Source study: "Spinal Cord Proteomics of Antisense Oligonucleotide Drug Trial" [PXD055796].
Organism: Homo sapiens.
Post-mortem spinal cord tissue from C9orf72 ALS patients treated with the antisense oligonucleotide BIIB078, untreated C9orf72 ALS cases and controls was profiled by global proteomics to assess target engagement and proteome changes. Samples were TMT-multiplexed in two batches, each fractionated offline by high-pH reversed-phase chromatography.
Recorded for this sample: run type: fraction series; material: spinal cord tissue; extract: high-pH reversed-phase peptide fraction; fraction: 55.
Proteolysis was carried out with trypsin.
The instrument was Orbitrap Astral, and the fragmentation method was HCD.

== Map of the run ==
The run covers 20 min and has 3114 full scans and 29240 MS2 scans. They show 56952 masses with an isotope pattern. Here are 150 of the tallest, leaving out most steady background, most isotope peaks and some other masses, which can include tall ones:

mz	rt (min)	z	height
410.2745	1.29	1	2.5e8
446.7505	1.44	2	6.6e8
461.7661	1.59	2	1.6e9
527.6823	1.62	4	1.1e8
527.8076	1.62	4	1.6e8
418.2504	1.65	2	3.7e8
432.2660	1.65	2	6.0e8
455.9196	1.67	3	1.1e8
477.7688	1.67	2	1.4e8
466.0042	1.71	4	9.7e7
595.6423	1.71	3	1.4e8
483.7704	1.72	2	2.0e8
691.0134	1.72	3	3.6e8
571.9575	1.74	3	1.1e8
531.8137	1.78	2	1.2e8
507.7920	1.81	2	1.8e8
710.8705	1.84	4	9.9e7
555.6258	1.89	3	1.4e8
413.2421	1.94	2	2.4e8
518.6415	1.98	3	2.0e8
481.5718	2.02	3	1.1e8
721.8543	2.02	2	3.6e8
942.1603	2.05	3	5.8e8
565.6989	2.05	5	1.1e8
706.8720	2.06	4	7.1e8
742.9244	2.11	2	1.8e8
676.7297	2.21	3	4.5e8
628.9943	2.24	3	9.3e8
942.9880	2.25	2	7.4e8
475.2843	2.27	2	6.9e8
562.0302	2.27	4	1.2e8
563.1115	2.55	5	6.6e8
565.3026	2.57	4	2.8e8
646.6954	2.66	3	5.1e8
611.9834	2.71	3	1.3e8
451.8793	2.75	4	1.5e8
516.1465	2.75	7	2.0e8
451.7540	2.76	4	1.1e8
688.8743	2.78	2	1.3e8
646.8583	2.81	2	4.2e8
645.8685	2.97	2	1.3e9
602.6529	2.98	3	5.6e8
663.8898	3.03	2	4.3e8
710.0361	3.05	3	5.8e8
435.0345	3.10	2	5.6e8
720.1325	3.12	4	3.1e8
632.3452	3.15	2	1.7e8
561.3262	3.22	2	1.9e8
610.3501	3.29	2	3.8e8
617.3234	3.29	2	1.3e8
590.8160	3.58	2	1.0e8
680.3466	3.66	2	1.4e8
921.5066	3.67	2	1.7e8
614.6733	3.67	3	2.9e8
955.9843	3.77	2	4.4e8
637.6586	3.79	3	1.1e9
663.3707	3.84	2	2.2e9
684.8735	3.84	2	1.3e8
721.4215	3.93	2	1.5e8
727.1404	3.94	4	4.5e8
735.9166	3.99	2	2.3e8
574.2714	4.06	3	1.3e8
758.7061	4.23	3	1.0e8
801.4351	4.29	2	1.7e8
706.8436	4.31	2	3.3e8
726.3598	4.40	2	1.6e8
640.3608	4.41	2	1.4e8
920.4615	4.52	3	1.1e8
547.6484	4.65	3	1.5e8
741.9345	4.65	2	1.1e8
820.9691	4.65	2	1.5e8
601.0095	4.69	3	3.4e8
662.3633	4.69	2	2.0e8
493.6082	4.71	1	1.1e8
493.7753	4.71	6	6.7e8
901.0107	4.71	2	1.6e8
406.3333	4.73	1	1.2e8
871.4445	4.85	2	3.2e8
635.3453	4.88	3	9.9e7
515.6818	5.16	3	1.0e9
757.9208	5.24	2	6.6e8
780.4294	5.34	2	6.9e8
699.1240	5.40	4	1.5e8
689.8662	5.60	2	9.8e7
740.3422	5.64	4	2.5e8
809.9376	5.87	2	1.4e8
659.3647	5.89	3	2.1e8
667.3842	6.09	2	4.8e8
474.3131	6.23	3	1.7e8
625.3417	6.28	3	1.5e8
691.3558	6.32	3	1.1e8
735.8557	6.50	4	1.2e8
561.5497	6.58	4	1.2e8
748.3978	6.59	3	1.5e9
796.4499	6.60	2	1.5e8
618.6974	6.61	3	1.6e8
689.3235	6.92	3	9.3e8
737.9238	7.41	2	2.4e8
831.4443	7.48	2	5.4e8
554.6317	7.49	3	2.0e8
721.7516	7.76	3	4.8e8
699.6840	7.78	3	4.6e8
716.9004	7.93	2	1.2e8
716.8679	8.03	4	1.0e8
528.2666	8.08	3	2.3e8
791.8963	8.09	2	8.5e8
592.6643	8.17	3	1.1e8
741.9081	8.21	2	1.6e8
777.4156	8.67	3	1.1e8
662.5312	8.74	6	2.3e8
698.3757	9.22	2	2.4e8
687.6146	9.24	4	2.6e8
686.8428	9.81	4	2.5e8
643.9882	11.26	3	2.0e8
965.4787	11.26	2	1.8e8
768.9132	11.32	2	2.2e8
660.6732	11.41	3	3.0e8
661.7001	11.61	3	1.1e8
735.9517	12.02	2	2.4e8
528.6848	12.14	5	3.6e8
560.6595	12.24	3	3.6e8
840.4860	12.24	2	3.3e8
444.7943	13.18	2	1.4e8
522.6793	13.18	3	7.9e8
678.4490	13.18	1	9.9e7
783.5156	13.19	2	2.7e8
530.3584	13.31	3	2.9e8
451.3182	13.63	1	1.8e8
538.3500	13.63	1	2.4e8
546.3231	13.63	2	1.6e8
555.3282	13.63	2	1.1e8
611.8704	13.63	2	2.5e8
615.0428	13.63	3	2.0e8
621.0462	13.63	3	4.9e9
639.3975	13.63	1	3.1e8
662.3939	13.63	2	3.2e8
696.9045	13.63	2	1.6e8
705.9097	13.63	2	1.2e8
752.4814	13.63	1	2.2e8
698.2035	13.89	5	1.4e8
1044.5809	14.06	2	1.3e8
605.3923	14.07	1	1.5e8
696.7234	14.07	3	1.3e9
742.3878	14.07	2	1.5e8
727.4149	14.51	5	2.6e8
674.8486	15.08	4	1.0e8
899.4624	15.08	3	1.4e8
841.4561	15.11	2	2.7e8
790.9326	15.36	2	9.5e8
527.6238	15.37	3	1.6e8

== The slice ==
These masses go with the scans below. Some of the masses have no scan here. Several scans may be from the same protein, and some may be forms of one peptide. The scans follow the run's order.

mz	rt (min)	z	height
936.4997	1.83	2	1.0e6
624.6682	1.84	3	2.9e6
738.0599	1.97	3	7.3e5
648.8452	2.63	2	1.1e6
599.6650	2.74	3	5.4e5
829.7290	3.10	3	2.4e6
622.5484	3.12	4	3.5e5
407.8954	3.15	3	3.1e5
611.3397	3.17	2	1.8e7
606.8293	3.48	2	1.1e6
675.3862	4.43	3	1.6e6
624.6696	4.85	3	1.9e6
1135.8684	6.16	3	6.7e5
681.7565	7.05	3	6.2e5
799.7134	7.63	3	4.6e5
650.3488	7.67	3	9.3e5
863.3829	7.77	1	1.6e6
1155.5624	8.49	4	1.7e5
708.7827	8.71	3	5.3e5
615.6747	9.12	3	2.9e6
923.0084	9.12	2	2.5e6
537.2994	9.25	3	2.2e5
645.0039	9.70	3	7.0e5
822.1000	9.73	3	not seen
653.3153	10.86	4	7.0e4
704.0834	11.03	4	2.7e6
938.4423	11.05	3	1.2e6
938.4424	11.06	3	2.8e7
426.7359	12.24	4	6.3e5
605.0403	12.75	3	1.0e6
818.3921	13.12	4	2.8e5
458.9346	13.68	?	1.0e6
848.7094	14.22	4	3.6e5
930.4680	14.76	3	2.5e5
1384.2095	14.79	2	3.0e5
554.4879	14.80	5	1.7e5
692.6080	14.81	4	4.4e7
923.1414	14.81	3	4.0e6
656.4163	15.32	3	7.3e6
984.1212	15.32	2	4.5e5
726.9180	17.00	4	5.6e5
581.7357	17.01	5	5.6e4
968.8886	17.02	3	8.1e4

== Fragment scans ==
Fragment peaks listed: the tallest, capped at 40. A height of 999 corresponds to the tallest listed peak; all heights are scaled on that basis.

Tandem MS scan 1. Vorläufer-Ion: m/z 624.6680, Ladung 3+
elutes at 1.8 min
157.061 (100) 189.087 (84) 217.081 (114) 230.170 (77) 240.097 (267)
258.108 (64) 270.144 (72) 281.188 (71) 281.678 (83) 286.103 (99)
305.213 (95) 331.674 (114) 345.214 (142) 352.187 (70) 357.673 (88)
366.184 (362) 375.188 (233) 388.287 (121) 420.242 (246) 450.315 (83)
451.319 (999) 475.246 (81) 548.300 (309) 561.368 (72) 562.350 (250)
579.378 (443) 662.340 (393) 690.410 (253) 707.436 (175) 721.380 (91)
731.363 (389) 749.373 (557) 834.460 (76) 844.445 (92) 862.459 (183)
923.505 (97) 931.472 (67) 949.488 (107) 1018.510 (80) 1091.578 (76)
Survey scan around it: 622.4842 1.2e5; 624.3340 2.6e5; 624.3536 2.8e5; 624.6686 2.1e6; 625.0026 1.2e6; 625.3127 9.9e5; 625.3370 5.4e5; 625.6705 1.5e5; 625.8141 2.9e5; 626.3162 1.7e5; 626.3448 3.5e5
Proposed sequence: (tmtpro)-DQNSLSSEQQK(tmtpro) (firm)
Interpreted peaks:
mz,ion
189.087,int. SE-CO
217.081,int. SE
240.097,int. EQ-H2O
258.108,int. EQ
281.678,y2-NH3++
305.213,intact tag
375.188,int. SLSS
420.242,b1
451.319,y1
548.300,b2
561.368,y2-H2O
562.350,y2-NH3
579.378,y2
662.340,b3
690.410,y3-NH3
707.436,y3
721.380,a4
731.363,b4-H2O
749.373,b4
834.460,a5
844.445,b5-H2O
862.459,b5
923.505,y5
931.472,b6-H2O
949.488,b6
1018.510,b7-H2O

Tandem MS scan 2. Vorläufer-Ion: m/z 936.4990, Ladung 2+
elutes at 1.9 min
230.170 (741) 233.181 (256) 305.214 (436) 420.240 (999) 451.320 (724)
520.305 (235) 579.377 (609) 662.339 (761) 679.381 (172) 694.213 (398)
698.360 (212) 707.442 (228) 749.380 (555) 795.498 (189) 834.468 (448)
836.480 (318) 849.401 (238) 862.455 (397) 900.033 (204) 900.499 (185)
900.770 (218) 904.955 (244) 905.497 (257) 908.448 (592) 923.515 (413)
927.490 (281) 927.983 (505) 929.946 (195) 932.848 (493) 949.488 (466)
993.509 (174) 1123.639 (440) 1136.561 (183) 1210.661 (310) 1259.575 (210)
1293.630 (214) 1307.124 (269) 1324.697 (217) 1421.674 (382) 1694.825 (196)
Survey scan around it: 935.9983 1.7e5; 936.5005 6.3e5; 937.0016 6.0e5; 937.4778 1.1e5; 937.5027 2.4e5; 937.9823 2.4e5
The same neutral mass as scan 1, at another charge and at about the same time. The peaks in common include that scan's b3, b4, b5, b6, y1, y2, y3 and y5.
Proposed sequence: (tmtpro)-DQNSLSSEQQK(tmtpro) (firm)
Interpreted peaks:
mz,ion
305.214,intact tag
420.240,b1
451.320,y1
520.305,a2
579.377,y2
662.339,b3
707.442,y3
749.380,b4
834.468,a5
836.480,y4
862.455,b5
905.497,y5-H2O
923.515,y5
927.490,prec-H2O++
927.983,prec-NH3++
949.488,b6
993.509,y6-NH3
1123.639,y7
1210.661,y8
1293.630,b9
1324.697,y9
1421.674,b10

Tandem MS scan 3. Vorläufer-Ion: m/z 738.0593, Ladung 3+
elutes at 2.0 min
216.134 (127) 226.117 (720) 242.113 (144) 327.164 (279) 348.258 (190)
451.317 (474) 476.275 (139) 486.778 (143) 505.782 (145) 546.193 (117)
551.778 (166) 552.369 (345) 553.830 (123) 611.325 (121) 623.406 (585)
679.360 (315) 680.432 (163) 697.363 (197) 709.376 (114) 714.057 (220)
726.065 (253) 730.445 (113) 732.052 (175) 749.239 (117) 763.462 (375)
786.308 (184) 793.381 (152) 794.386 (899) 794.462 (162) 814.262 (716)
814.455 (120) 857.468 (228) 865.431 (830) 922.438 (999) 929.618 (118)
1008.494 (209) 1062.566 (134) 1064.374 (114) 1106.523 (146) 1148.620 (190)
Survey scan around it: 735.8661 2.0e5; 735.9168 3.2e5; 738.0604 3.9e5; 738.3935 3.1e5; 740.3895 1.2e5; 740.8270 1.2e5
Proposed sequence: (tmtpro)-ASSEDAGPSPQ(deam)TRATK(tmtpro) (good)
Interpreted peaks:
mz,ion
226.117,int. AGP
242.113,int. GPS
348.258,a1
451.317,y1
552.369,y2
553.830,y7++
623.406,y3
679.360,b4
794.386,b5
865.431,b6
922.438,b7
1106.523,b9

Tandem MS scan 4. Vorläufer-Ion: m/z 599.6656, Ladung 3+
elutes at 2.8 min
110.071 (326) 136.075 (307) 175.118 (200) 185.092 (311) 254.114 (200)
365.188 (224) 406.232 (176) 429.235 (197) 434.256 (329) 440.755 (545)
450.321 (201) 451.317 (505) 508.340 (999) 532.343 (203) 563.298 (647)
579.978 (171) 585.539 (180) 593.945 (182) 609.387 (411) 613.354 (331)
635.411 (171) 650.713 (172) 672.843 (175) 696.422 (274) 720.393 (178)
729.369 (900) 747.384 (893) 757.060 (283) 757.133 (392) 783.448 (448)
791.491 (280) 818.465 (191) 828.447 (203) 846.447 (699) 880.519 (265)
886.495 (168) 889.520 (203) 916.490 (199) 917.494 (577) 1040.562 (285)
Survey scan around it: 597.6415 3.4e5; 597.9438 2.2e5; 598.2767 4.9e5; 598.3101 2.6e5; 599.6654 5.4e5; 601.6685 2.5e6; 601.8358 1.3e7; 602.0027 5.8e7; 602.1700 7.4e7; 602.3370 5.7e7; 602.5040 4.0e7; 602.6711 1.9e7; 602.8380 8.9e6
Proposed sequence: (tmtpro)-EEPSVAPSSTGK(tmtpro) (firm)
Interpreted peaks:
mz,ion
185.092,int. PS
434.256,b1
440.755,y6++
451.317,y1
508.340,y2
563.298,b2
609.387,y3
696.422,y4
729.369,b4-H2O
747.384,b4
783.448,y5
828.447,b5-H2O
846.447,b5
880.519,y6
917.494,b6

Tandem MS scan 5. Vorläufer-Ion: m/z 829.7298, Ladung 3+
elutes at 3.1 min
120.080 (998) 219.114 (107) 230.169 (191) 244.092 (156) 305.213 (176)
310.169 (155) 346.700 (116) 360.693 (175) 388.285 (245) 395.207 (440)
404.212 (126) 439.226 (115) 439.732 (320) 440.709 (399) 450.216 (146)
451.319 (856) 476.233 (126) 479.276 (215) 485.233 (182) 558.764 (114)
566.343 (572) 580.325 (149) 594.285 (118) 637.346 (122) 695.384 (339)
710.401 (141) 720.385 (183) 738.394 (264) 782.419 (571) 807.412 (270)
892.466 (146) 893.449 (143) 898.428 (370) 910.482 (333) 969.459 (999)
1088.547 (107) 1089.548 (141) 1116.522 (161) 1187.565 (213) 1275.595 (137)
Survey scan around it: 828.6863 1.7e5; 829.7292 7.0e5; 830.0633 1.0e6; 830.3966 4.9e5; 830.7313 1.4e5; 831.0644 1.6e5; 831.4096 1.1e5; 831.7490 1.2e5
Proposed sequence: (tmtpro)-SSTGTC(cam)AFASSTDQSEDK(tmtpro) (firm)
Interpreted peaks:
mz,ion
120.080,Imm-F
219.114,int. AF
244.092,int. DQ
305.213,intact tag
451.319,y1
479.276,b2
566.343,y2
580.325,b3
637.346,b4
695.384,y3
710.401,a5
720.385,b5-H2O
738.394,b5
782.419,y4
892.466,y5-H2O
893.449,y5-NH3
898.428,b6
910.482,y5
969.459,b7
1116.522,b8
1187.565,b9

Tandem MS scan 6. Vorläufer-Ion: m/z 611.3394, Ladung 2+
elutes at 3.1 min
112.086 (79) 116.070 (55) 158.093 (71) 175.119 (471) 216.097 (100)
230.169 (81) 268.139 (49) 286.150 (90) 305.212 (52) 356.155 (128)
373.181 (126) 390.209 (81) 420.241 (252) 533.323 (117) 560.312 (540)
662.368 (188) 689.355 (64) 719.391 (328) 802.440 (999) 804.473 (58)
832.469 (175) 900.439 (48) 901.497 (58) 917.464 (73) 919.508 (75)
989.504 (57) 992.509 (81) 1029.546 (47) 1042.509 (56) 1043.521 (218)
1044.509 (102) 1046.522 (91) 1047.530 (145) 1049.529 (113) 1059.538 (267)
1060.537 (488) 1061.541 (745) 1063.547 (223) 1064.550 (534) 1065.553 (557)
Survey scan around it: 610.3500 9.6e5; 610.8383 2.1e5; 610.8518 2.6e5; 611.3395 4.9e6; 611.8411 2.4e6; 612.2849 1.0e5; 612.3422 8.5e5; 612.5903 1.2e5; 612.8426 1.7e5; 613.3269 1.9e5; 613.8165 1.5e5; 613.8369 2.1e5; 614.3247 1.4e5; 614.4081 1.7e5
Proposed sequence: (tmtpro)-DLEGLSQR (firm)
Interpreted peaks:
mz,ion
112.086,Imm-R-NH3
158.093,y1-NH3
175.119,y1
216.097,int. SQ
286.150,y2-NH3
305.212,intact tag
373.181,y3-NH3
390.209,y3
420.241,b1
533.323,b2
560.312,y5
662.368,b3
689.355,y6
719.391,b4
802.440,y7
804.473,a5
832.469,b5
901.497,b6-H2O
919.508,b6
1029.546,b7-H2O

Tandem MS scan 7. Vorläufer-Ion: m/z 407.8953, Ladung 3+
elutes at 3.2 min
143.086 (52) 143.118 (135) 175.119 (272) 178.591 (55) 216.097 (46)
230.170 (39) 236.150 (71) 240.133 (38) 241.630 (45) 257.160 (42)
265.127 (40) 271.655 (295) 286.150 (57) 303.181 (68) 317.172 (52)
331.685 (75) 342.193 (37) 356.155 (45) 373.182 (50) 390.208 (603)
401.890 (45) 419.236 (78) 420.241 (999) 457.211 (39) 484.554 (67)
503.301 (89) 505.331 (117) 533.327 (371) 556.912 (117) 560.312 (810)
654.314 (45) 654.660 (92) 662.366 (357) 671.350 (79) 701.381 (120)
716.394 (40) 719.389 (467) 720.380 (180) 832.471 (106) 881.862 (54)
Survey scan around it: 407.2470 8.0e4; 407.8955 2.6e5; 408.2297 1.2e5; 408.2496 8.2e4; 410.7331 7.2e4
The same neutral mass as scan 6, at another charge and at about the same time. Recurring here: that scan's b1, b2, b3, b4, b5, y1, y3 and y5.
Proposed sequence: (tmtpro)-DLEGLSQR (firm)
Interpreted peaks:
mz,ion
175.119,y1
216.097,int. SQ
271.655,y5-H2O++
286.150,y2-NH3
303.181,y2
373.182,y3-NH3
390.208,y3
401.890,prec-H2O+++
420.241,b1
503.301,y4
505.331,a2
533.327,b2
560.312,y5
662.366,b3
671.350,y6-H2O
701.381,b4-H2O
719.389,b4
832.471,b5

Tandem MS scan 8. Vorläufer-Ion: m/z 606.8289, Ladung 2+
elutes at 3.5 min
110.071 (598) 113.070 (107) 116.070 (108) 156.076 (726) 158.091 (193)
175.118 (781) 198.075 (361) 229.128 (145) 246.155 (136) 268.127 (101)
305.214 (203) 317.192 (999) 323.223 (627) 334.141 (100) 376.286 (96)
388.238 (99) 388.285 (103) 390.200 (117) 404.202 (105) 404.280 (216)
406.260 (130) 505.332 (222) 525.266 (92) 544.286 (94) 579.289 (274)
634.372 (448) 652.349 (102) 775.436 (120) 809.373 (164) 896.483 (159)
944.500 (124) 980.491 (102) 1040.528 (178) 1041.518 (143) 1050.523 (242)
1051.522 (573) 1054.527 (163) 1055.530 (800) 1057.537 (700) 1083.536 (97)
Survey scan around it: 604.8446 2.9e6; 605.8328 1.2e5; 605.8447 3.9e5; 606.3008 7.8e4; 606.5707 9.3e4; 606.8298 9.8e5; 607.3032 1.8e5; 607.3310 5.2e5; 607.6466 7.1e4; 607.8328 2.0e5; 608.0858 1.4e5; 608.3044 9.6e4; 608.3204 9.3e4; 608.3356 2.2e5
Proposed sequence: (tmtpro)-VTEFDAAR (firm)
Interpreted peaks:
mz,ion
158.091,y1-NH3
175.118,y1
229.128,y2-NH3
246.155,y2
305.214,intact tag
317.192,y3
334.141,int. FDA
376.286,a1
404.280,b1
505.332,b2
579.289,y5
634.372,b3
809.373,y7

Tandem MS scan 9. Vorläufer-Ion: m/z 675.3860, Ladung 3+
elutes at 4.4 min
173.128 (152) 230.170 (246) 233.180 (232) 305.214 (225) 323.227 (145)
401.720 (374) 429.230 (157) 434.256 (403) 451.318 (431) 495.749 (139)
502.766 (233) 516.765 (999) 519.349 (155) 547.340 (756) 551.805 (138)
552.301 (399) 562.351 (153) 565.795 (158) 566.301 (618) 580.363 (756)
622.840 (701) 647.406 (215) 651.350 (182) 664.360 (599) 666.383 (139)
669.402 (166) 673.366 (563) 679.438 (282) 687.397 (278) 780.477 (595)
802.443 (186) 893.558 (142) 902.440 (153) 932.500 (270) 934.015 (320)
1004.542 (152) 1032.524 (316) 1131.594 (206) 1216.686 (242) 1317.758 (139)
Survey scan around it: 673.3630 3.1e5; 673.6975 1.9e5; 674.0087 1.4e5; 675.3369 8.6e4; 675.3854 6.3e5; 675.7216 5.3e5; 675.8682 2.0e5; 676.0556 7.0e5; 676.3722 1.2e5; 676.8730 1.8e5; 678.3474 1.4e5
Proposed sequence: (tmtpro)-REPDTEVITVEK(tmtpro) (firm)
Interpreted peaks:
mz,ion
305.214,intact tag
401.720,b4++
451.318,y1
516.765,b6++
562.351,y2-H2O
566.301,b7++
580.363,y2
622.840,b8++
664.360,b9-H2O++
669.402,b3-H2O
673.366,b9++
780.477,y4
802.443,b4
893.558,y5
1032.524,b6
1131.594,b7

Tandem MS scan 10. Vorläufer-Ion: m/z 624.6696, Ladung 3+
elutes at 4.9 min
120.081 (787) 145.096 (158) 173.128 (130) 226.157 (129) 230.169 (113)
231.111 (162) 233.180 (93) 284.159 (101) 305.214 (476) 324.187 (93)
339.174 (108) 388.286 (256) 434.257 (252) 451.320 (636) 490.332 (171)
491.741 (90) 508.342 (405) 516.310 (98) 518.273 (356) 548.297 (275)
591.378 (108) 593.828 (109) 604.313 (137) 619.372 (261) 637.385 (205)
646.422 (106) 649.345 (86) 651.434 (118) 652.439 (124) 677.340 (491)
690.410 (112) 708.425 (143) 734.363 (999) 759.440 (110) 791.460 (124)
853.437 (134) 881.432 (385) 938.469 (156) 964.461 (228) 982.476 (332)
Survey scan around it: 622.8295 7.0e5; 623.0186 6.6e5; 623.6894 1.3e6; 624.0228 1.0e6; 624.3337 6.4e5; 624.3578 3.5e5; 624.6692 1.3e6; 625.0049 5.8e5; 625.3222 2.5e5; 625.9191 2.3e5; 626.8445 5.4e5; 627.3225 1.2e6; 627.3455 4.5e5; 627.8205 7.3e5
Proposed sequence: (tmtpro)-ENEGFTVT(-h2o)AEGK(tmtpro) (good)
Interpreted peaks:
mz,ion
120.081,Imm-F
284.159,int. TVT(-h2o)
305.214,intact tag
434.257,b1
451.320,y1
490.332,y2-H2O
508.342,y2
548.297,b2
619.372,y3-H2O
637.385,y3
649.345,a3
677.340,b3
690.410,y4-H2O
708.425,y4
734.363,b4
791.460,y5
853.437,a5
881.432,b5
964.461,b6-H2O
982.476,b6

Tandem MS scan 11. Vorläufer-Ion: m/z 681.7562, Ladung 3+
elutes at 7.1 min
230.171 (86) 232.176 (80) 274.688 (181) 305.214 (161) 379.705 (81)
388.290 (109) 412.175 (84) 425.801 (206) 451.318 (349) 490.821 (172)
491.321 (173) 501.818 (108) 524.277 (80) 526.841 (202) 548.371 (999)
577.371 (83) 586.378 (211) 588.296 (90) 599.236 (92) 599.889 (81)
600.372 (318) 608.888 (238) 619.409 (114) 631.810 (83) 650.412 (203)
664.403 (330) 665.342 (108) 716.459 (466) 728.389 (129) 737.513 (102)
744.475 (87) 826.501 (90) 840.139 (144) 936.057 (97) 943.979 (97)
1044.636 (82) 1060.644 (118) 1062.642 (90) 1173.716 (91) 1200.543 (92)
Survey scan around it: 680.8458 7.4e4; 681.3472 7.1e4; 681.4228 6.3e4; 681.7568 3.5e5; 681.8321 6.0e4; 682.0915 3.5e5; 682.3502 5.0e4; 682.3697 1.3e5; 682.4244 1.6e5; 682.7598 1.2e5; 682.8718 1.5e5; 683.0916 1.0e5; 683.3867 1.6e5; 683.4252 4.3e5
Proposed sequence: (tmtpro)-K(tmtpro)LMAFQPAPK(tmtpro) (firm)
Interpreted peaks:
mz,ion
274.688,y2++
305.214,intact tag
425.801,b2++
451.318,y1
491.321,b3++
526.841,b4++
548.371,y2
600.372,b5++
619.409,y3
664.403,b6++
716.459,y4
737.513,b1

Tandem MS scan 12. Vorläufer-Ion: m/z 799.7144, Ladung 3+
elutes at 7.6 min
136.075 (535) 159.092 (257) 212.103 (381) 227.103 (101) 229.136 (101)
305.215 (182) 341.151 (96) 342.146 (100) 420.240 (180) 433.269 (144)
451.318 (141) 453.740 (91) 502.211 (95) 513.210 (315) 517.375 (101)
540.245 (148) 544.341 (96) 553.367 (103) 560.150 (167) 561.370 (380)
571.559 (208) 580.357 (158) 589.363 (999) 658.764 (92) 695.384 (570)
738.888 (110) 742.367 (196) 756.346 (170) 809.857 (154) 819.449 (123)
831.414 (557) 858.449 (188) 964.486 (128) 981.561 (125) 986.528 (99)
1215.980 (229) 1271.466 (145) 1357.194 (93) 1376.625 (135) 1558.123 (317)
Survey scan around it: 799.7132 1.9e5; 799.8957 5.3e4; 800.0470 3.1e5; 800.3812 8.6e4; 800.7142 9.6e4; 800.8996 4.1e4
Proposed sequence: (tmtpro)-QGVPNWDC(cam)DYYDEK(tmtpro) (firm)
Interpreted peaks:
mz,ion
136.075,Imm-Y
159.092,Imm-W
212.103,int. PN
305.215,intact tag
433.269,b1
451.318,y1
513.210,int. PNWD
561.370,a3
580.357,y2
589.363,b3
695.384,y3
858.449,y4
986.528,b6
1376.625,b9

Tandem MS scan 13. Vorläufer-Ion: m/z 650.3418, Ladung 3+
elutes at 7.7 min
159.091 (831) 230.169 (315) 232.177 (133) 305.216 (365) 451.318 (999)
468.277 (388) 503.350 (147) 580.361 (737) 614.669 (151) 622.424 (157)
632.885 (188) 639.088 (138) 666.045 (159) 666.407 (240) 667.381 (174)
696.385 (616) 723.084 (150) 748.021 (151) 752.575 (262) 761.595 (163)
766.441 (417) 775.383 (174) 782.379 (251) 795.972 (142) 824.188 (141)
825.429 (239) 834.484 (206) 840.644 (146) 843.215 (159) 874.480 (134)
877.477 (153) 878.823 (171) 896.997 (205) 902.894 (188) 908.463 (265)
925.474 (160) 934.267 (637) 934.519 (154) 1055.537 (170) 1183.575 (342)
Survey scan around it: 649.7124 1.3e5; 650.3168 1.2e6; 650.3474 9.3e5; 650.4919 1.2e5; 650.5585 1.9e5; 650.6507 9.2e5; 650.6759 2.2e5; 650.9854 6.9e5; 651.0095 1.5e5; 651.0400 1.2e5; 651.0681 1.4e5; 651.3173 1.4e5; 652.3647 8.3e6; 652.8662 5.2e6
Proposed sequence: (tmtpro)-YLDETEQWEK(tmtpro) (firm)
Interpreted peaks:
mz,ion
159.091,Imm-W
305.216,intact tag
451.318,y1
468.277,b1
580.361,y2
696.385,b3
766.441,y3
825.429,b4
877.477,y4-NH3
908.463,b5-H2O
1183.575,b7

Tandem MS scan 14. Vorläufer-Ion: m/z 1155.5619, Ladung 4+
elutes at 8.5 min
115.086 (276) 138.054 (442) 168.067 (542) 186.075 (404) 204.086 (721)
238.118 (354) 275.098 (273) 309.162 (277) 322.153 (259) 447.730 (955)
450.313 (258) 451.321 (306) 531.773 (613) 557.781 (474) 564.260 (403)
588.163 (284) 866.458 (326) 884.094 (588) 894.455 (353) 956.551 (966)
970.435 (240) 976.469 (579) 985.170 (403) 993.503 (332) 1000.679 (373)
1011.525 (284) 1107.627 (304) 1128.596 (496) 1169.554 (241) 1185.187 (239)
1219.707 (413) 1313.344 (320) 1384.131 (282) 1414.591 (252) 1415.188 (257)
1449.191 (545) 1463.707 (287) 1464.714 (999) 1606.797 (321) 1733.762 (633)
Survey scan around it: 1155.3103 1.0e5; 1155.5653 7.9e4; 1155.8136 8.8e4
Proposed sequence: (tmtpro)-YPAEEPASAWTPSPPPVTTSSSK(tmtpro)DEEEEEEEGDK(tmtpro) isolated at M+1 (tentative)
Interpreted peaks:
mz,ion
451.321,y1
866.458,a5
894.455,b5
976.469,y21+++
1606.797,y24++

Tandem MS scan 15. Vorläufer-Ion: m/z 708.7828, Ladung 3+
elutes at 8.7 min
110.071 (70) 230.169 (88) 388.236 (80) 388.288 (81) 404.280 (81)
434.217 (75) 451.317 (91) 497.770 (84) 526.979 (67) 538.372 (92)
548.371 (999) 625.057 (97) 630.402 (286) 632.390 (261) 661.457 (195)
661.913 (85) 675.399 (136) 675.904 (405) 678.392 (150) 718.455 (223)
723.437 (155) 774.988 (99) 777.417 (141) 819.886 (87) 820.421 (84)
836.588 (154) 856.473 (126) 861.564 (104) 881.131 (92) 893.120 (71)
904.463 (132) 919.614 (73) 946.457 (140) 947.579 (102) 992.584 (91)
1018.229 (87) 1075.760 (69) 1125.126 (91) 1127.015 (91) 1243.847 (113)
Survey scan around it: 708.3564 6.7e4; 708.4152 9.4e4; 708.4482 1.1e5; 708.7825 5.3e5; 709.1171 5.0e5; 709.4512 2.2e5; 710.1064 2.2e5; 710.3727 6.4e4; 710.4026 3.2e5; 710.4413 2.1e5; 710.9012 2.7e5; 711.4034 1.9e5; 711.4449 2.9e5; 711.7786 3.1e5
Proposed sequence: (tmtpro)-VK(tmtpro)PAVC(cam)SLLPK(tmtpro) (firm)
Interpreted peaks:
mz,ion
404.280,b1
451.317,y1
548.371,y2
632.390,b6++
661.457,y3
675.904,b7++
723.437,b8-H2O++
836.588,b2
861.564,y5

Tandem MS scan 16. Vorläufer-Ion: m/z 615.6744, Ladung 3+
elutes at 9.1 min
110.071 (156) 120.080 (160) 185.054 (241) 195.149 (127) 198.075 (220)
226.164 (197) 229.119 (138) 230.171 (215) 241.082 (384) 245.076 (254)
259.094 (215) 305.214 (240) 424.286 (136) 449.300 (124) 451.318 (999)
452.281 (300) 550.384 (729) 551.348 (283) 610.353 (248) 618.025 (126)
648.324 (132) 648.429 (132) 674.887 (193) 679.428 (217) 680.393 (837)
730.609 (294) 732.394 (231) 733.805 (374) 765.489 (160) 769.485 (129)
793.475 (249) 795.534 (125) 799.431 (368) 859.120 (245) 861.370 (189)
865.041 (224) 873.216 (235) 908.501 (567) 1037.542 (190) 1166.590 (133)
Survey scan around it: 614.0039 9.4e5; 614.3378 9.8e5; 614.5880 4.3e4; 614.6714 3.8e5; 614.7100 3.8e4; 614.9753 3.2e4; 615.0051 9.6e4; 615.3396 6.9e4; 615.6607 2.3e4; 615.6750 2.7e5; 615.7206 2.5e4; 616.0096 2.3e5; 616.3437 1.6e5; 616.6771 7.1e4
Proposed sequence: (tmtpro)-FVELDEEEVK(tmtpro) (firm)
Interpreted peaks:
mz,ion
120.080,Imm-F
226.164,y1++
229.119,int. VE
241.082,int. EE-H2O
245.076,int. DE
259.094,int. EE
305.214,intact tag
424.286,a1
451.318,y1
452.281,b1
550.384,y2
551.348,b2
679.428,y3
680.393,b3
793.475,b4
908.501,b5
1037.542,b6
1166.590,b7

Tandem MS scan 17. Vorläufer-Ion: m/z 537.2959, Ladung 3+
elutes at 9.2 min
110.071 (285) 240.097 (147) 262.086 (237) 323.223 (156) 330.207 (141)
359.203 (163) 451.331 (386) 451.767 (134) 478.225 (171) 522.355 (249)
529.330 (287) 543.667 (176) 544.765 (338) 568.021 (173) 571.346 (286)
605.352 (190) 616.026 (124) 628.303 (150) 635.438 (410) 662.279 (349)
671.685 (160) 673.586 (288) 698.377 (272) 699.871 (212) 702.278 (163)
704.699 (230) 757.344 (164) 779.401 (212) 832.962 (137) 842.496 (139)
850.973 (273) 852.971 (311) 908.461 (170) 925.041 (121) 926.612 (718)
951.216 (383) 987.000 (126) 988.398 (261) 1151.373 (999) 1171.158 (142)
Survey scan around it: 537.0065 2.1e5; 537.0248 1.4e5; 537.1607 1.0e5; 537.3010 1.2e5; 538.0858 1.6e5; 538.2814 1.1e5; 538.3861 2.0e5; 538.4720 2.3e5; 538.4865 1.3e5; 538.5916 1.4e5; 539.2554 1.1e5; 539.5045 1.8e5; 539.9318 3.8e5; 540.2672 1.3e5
Proposed sequence: EQADFALEALAK(tmtpro) (tentative); or EQADFAIEALAK(tmtpro) (speculative)
Mass alone cannot separate the I and L versions.
Interpreted peaks (first sequence):
mz,ion
240.097,b2-H2O
522.355,y2
635.438,y3
662.279,b6
757.344,b7-H2O

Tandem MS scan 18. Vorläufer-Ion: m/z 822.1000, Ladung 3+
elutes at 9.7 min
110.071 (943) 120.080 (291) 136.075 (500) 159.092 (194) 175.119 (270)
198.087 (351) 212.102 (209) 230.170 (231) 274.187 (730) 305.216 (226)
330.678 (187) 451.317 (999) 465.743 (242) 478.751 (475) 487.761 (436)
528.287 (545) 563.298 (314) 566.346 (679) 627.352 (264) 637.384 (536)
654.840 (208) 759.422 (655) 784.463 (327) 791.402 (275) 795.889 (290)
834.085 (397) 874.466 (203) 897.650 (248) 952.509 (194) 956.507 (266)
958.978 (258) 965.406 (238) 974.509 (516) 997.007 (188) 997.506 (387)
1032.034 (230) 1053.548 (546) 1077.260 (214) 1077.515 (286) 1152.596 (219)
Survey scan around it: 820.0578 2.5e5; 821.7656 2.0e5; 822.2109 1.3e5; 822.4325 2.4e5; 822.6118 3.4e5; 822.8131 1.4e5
Proposed sequence: (tmtpro)-EEPVNTVYSEVQFADK(tmtpro) isolated at M+1 (good)
Interpreted peaks:
mz,ion
120.080,Imm-F
136.075,Imm-Y
305.216,intact tag
451.317,y1
563.298,b2
566.346,y2
637.384,y3
759.422,b4
956.507,b6-H2O
974.509,b6

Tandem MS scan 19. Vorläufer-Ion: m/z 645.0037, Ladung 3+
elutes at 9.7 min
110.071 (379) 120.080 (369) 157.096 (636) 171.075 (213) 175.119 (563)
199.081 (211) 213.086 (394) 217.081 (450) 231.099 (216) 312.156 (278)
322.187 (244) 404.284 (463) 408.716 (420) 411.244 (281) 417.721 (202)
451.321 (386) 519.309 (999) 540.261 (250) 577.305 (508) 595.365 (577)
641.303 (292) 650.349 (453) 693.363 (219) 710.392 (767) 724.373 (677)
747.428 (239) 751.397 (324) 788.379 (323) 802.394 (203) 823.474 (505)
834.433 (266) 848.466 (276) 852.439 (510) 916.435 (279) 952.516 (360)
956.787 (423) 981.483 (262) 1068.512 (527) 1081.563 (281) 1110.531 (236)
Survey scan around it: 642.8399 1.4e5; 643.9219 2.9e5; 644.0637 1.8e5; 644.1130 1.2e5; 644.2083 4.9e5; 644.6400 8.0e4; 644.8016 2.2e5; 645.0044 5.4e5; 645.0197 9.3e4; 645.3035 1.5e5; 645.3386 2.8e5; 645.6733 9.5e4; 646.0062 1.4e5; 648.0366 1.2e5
Proposed sequence: (tmtpro)-VDMTTEEIDALVHR (firm)
Interpreted peaks:
mz,ion
110.071,Imm-H
175.119,y1
213.086,int. TE-H2O
231.099,int. TE
404.284,b1
411.244,y3
519.309,b2
595.365,y5
650.349,b3
693.363,y6-NH3
710.392,y6
751.397,b4
823.474,y7
834.433,b5-H2O
852.439,b5
952.516,y8
981.483,b6
1081.563,y9
1110.531,b7

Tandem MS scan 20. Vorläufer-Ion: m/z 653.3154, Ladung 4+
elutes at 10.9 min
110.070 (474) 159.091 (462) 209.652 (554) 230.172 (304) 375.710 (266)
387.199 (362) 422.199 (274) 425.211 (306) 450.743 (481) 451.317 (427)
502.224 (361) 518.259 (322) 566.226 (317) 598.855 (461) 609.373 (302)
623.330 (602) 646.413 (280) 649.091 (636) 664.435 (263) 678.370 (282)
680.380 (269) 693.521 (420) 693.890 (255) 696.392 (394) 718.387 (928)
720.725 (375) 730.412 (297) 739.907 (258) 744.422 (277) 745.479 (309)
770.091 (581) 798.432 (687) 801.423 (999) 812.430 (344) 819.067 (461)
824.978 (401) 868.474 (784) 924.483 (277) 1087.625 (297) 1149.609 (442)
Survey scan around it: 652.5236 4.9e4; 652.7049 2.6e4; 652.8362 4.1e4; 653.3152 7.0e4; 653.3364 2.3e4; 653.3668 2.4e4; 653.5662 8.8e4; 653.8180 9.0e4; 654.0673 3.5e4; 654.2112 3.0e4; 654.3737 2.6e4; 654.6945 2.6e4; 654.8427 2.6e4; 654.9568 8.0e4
Proposed sequence: (tmtpro)-IIDVVQDHYVDWEQDM(ox)ER (good)
Interpreted peaks:
mz,ion
110.070,Imm-H
159.091,Imm-W
387.199,y3-CH4SO
502.224,y4-CH4SO
566.226,y4
646.413,b3
745.479,b4
801.423,b11++
1087.625,b7

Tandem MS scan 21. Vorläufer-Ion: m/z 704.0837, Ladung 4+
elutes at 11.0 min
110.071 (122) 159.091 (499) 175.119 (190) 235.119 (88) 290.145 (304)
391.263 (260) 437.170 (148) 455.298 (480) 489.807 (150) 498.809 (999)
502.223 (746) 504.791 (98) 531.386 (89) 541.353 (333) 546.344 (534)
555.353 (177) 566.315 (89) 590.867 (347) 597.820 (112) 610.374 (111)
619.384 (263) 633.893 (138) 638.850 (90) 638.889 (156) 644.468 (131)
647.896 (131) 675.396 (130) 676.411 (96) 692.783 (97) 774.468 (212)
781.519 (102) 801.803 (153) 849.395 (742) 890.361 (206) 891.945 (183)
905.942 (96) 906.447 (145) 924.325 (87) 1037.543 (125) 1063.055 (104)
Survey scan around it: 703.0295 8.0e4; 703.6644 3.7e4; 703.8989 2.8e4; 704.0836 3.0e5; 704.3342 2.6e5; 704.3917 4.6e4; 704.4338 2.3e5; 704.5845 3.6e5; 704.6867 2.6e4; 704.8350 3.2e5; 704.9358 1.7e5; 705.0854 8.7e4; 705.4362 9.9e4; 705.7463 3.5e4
Proposed sequence: (tmtpro)-LQEVPHEGPMC(cam)DLLWSDPDDR (firm)
Interpreted peaks:
mz,ion
110.071,Imm-H
159.091,Imm-W
175.119,y1
290.145,y2
437.170,y7-NH3++
502.223,y4
504.791,b6++
597.820,b8++
675.396,b3
774.468,b4
849.395,b12++
890.361,y7
905.942,b13++
906.447,b13++ isotope

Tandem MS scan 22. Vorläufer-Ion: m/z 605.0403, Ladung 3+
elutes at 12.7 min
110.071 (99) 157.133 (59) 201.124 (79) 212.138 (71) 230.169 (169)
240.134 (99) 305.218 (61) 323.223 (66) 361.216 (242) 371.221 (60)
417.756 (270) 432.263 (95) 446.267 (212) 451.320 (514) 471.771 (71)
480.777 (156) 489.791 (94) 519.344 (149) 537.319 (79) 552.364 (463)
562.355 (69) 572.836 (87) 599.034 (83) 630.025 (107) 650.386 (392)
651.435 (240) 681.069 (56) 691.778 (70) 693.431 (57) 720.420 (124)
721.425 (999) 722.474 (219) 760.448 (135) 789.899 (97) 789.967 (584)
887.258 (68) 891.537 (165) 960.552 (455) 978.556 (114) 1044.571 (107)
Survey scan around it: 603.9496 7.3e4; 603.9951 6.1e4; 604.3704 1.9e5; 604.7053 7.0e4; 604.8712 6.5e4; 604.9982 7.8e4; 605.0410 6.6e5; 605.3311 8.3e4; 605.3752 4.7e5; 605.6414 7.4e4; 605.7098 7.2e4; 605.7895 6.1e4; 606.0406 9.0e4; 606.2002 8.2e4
Proposed sequence: (tmtpro)-TLMALGSLAVTK(tmtpro) (firm)
Interpreted peaks:
mz,ion
201.124,int. SL
432.263,y10+++
451.320,y1
519.344,b2
552.364,y2
599.034,prec-H2O+++
650.386,b3
651.435,y3
693.431,a4
721.425,b4
722.474,y4
891.537,b6
960.552,b7-H2O
978.556,b7

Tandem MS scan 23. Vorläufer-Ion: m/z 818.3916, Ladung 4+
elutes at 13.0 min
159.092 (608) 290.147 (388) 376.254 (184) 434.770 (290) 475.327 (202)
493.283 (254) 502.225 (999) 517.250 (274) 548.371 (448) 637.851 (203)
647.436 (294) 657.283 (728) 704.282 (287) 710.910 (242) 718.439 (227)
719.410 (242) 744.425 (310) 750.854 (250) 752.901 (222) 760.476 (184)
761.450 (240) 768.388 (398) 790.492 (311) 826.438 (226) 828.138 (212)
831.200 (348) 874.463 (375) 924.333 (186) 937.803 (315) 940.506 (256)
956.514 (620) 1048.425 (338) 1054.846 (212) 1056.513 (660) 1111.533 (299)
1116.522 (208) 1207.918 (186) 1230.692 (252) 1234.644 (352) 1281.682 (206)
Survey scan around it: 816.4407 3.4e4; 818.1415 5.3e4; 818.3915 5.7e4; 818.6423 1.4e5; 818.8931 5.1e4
Proposed sequence: (tmtpro)-ALDRLQ(deam)EVPHEGPMC(cam)DLLWSDPDDR isolated at M+1 (speculative)
Interpreted peaks:
mz,ion
159.092,Imm-W
290.147,y2
376.254,b1
493.283,b6-NH3++
502.225,y4
704.282,y6
760.476,b4
874.463,b13++
1116.522,y9
1230.692,b8

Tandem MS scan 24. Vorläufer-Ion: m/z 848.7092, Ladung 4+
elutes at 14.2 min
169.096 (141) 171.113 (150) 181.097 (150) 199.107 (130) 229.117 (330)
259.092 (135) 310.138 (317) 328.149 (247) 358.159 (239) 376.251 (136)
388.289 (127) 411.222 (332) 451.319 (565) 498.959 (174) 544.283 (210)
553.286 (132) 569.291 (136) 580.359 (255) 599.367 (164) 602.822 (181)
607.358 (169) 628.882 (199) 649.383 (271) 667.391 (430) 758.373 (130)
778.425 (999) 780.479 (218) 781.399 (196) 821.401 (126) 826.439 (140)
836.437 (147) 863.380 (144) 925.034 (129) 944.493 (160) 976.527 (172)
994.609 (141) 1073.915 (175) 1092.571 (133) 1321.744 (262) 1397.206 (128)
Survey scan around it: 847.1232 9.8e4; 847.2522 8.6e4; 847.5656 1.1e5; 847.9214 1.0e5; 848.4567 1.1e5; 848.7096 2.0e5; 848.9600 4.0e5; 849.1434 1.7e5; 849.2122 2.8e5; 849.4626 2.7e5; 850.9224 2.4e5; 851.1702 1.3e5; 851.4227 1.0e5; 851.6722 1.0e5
Proposed sequence: (tmtpro)-AATTEPTEVEEVVPALEPTETLLSEK(tmtpro) (good)
Interpreted peaks:
mz,ion
310.138,int. TEP-H2O
328.149,int. TEP
358.159,int. EVE
376.251,b1
411.222,int. PALE
451.319,y1
580.359,y2
649.383,b4
667.391,y3
778.425,b5
780.479,y4
976.527,b7
994.609,y6
1321.744,y9

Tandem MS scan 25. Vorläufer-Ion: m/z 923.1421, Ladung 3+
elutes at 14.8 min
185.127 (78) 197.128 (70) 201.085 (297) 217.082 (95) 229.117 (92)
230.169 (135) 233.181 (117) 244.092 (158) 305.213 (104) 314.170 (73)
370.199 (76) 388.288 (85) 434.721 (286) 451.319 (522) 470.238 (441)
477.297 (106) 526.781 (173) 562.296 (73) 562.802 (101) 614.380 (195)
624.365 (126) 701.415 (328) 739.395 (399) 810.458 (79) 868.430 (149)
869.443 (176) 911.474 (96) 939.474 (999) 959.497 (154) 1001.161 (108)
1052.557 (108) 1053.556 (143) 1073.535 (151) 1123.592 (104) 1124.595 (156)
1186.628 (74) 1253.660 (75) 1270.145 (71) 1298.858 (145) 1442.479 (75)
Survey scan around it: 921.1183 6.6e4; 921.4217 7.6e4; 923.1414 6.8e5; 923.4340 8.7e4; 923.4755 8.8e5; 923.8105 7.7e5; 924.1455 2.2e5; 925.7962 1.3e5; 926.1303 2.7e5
Proposed sequence: (tmtpro)-TAFDEAIAELDTLNEESYK(tmtpro) (firm)
Interpreted peaks:
mz,ion
185.127,int. AI
201.085,int. EA
217.082,int. DT
229.117,int. LD
244.092,int. NE
305.213,intact tag
314.170,int. EAI
451.319,y1
477.297,b2
614.380,y2
624.365,b3
701.415,y3
739.395,b4
868.430,b5
911.474,a6
939.474,b6
959.497,y5
1052.557,b7
1073.535,y6
1123.592,b8
1186.628,y7

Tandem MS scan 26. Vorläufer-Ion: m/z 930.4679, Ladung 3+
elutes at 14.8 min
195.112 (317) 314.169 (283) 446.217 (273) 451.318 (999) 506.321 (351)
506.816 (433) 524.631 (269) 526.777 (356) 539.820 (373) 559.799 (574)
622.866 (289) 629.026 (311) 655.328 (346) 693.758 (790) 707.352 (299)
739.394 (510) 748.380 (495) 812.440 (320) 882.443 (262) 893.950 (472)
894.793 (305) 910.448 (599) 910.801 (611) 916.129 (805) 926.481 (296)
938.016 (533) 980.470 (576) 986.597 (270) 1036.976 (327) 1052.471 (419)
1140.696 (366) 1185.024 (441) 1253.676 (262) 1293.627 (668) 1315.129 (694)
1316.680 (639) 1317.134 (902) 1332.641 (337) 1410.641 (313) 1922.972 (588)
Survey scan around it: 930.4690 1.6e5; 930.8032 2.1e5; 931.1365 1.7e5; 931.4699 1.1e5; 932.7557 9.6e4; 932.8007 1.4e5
Proposed sequence: (tmtpro)-TAFDEAIAELDTLNEESYK(tmtpro) + a sodium ion in place of a proton (+21.982 Da) (site open) (tentative)
Interpreted peaks:
mz,ion
451.318,y1
655.328,y8++
739.394,b4
812.440,y4-H2O

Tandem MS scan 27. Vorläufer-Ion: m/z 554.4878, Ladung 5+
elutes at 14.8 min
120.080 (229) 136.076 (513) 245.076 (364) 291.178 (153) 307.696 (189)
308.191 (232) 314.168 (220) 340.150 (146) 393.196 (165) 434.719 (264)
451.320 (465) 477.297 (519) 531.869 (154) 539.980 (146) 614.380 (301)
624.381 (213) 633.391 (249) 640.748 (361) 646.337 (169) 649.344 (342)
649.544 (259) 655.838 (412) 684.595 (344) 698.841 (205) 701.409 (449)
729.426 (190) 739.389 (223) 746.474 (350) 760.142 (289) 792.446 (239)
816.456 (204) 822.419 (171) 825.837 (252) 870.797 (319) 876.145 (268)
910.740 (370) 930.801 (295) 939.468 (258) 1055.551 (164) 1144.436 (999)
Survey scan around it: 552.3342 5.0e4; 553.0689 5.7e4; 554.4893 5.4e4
Proposed sequence: (tmtpro)-TAFDEAIAELDTLNEESYK(tmtpro) isolated at M+1 (good)
Interpreted peaks:
mz,ion
120.080,Imm-F
136.076,Imm-Y
307.696,y2++
314.168,int. EAI
451.320,y1
477.297,b2
614.380,y2
701.409,y3
739.389,b4
939.468,b6

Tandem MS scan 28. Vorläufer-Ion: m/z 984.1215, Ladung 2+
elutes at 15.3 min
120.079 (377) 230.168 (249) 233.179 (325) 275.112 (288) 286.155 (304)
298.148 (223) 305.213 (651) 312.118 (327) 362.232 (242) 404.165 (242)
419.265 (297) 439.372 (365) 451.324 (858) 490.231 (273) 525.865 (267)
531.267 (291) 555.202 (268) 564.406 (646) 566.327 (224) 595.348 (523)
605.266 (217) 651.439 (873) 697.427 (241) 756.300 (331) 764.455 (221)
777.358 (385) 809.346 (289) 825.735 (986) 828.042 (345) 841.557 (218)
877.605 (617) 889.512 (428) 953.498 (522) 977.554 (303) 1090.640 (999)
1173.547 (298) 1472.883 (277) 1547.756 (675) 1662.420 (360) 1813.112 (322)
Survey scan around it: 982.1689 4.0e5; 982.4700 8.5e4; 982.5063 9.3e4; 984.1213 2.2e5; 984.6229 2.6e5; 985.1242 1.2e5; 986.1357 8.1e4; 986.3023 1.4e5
Proposed sequence: (tmtpro)-TTQGLTALLLSLK(tmtpro) (good)
Interpreted peaks:
mz,ion
305.213,intact tag
451.324,y1
564.406,y2
651.439,y3
877.605,y5
889.512,b6-NH3
977.554,b7
1090.640,b8

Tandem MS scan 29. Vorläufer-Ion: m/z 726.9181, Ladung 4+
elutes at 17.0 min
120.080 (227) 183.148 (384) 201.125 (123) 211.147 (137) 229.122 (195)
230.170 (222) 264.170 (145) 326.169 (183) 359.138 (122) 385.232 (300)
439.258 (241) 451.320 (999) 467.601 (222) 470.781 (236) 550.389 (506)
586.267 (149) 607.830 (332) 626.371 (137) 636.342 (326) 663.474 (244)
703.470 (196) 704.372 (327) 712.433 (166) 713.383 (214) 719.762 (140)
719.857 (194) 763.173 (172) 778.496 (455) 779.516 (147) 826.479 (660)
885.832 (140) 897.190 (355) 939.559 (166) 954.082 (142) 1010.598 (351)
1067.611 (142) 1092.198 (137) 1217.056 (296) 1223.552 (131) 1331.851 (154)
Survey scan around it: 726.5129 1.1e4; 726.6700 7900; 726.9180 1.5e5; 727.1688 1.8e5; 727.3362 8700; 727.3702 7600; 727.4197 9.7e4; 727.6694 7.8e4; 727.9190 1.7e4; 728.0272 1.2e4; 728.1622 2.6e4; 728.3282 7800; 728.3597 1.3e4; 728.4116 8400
Proposed sequence: (tmtpro)-FLFGGLAGM(ox)GATVFVQPLDLVK(tmtpro) (good)
Interpreted peaks:
mz,ion
120.080,Imm-F
326.169,int. PLD
439.258,int. PLDL
451.320,y1
550.389,y2
663.474,y3
712.433,b3
778.496,y4
826.479,b5
939.559,b6
1010.598,b7
1067.611,b8

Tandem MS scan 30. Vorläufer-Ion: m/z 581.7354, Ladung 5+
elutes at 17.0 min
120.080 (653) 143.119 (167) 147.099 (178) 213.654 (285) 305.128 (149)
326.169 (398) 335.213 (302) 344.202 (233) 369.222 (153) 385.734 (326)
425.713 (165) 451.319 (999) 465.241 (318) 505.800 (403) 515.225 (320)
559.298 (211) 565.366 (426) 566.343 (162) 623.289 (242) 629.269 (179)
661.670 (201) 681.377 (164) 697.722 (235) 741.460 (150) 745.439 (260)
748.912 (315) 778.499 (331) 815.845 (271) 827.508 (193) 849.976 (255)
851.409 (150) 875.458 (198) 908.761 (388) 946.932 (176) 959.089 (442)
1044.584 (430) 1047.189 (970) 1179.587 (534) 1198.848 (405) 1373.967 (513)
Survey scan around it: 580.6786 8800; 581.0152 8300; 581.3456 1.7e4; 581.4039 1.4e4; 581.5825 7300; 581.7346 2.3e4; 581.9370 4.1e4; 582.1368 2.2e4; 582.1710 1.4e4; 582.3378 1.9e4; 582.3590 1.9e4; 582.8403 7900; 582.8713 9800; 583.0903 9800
Proposed sequence: (tmtpro)-FLFGGLAGM(ox)GATVFVQPLDLVK(tmtpro) (tentative)
Interpreted peaks:
mz,ion
120.080,Imm-F
451.319,y1
565.366,b2
778.499,y4

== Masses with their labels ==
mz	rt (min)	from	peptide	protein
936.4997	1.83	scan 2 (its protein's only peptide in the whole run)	(tmtpro)-DQNSLSSEQQK(tmtpro)	LPCAT3 (rests on one peptide)
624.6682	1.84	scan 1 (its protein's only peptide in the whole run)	(tmtpro)-DQNSLSSEQQK(tmtpro)	LPCAT3 (rests on one peptide)
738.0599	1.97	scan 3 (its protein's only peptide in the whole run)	(tmtpro)-ASSEDAGPSPQ(deam)TRATK(tmtpro)	KIAA1217 (rests on one peptide)
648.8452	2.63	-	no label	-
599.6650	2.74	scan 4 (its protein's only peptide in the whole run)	(tmtpro)-EEPSVAPSSTGK(tmtpro)	NDUFAF2 (rests on one peptide)
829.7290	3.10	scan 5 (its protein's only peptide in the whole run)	(tmtpro)-SSTGTC(cam)AFASSTDQSEDK(tmtpro)	KCTD12 (rests on one peptide)
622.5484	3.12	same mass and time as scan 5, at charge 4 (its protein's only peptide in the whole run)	(tmtpro)-SSTGTC(cam)AFASSTDQSEDK(tmtpro)	KCTD12 (rests on one peptide)
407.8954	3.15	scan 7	(tmtpro)-DLEGLSQR	MYH9
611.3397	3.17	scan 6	(tmtpro)-DLEGLSQR	MYH9
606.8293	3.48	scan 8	(tmtpro)-VTEFDAAR	VPS45
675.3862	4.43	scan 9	(tmtpro)-REPDTEVITVEK(tmtpro)	BCL2L13
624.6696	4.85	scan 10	(tmtpro)-ENEGFTVT(-h2o)AEGK(tmtpro)	C3
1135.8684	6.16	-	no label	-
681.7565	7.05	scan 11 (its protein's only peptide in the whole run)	(tmtpro)-K(tmtpro)LMAFQPAPK(tmtpro)	PYCR2 (rests on one peptide)
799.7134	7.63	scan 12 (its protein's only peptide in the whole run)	(tmtpro)-QGVPNWDC(cam)DYYDEK(tmtpro)	MARS2 (rests on one peptide)
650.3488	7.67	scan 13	(tmtpro)-YLDETEQWEK(tmtpro)	C3
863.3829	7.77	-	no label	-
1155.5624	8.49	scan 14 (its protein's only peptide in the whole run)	(tmtpro)-YPAEEPASAWTPSPPPVTTSSSK(tmtpro)DEEEEEEEGDK(tmtpro) isolated at M+1 (uncertain)	KIAA1217, if the peptide is right (rests on one peptide)
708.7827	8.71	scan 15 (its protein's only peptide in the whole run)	(tmtpro)-VK(tmtpro)PAVC(cam)SLLPK(tmtpro)	KLHL36 (rests on one peptide)
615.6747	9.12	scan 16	(tmtpro)-FVELDEEEVK(tmtpro)	BCL2L13
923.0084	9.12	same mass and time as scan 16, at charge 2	(tmtpro)-FVELDEEEVK(tmtpro)	BCL2L13
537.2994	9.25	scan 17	EQADFALEALAK(tmtpro) (only a guess)	MYH9 (or a close relative), if the peptide is right
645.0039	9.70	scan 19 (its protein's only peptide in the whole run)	(tmtpro)-VDMTTEEIDALVHR	METAP1D (rests on one peptide)
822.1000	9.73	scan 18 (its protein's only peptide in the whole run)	(tmtpro)-EEPVNTVYSEVQFADK(tmtpro) isolated at M+1	CD84 (rests on one peptide)
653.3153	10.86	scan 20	(tmtpro)-IIDVVQDHYVDWEQDM(ox)ER	LEMD2
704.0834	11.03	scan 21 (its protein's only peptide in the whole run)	(tmtpro)-LQEVPHEGPMC(cam)DLLWSDPDDR	PPP2CA (or a close relative) (rests on one peptide)
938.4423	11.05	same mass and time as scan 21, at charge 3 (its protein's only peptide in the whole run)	(tmtpro)-LQEVPHEGPMC(cam)DLLWSDPDDR	PPP2CA (or a close relative) (rests on one peptide)
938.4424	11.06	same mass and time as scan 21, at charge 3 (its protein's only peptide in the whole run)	(tmtpro)-LQEVPHEGPMC(cam)DLLWSDPDDR	PPP2CA (or a close relative) (rests on one peptide)
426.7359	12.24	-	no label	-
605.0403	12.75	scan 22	(tmtpro)-TLMALGSLAVTK(tmtpro)	TAGLN
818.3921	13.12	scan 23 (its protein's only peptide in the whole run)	(tmtpro)-ALDRLQ(deam)EVPHEGPMC(cam)DLLWSDPDDR isolated at M+1 (only a guess)	PPP2CA (or a close relative), if the peptide is right (rests on one peptide)
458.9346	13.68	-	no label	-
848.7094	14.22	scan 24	(tmtpro)-AATTEPTEVEEVVPALEPTETLLSEK(tmtpro)	BCL2L13
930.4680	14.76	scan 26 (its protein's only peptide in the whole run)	(tmtpro)-TAFDEAIAELDTLNEESYK(tmtpro) with a sodium ion in place of a proton (+21.982 Da); the site is not settled (only a guess)	YWHAB, if the peptide is right (rests on one peptide)
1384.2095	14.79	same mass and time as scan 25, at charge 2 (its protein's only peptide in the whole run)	(tmtpro)-TAFDEAIAELDTLNEESYK(tmtpro)	YWHAB (rests on one peptide)
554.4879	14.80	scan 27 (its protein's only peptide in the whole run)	(tmtpro)-TAFDEAIAELDTLNEESYK(tmtpro) isolated at M+1	YWHAB (rests on one peptide)
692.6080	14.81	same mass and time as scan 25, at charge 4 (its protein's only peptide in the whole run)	(tmtpro)-TAFDEAIAELDTLNEESYK(tmtpro)	YWHAB (rests on one peptide)
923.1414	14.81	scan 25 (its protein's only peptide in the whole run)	(tmtpro)-TAFDEAIAELDTLNEESYK(tmtpro)	YWHAB (rests on one peptide)
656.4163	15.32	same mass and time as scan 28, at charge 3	(tmtpro)-TTQGLTALLLSLK(tmtpro)	VPS45
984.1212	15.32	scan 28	(tmtpro)-TTQGLTALLLSLK(tmtpro)	VPS45
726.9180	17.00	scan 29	(tmtpro)-FLFGGLAGM(ox)GATVFVQPLDLVK(tmtpro)	SLC25A11
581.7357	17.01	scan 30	(tmtpro)-FLFGGLAGM(ox)GATVFVQPLDLVK(tmtpro) (uncertain)	SLC25A11, if the peptide is right
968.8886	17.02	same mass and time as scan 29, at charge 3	(tmtpro)-FLFGGLAGM(ox)GATVFVQPLDLVK(tmtpro)	SLC25A11

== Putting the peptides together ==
- Scans 8 and 28: 2 peptides of Vacuolar protein sorting-associated protein 45 (VPS45, Q9NRW7). These scans cover residues 158-170 and 379-386 of its 570 residues.
- Scans 9, 16 and 24: 3 peptides of Bcl-2-like protein 13 (BCL2L13, Q9BXK5). These scans cover residues 358-369 and 377-412 of its 485 residues.
- Scans 10 and 13: 2 peptides of Complement C3 (C3, P01024). These scans cover residues 1027-1036 and 1326-1337 of its 1663 residues.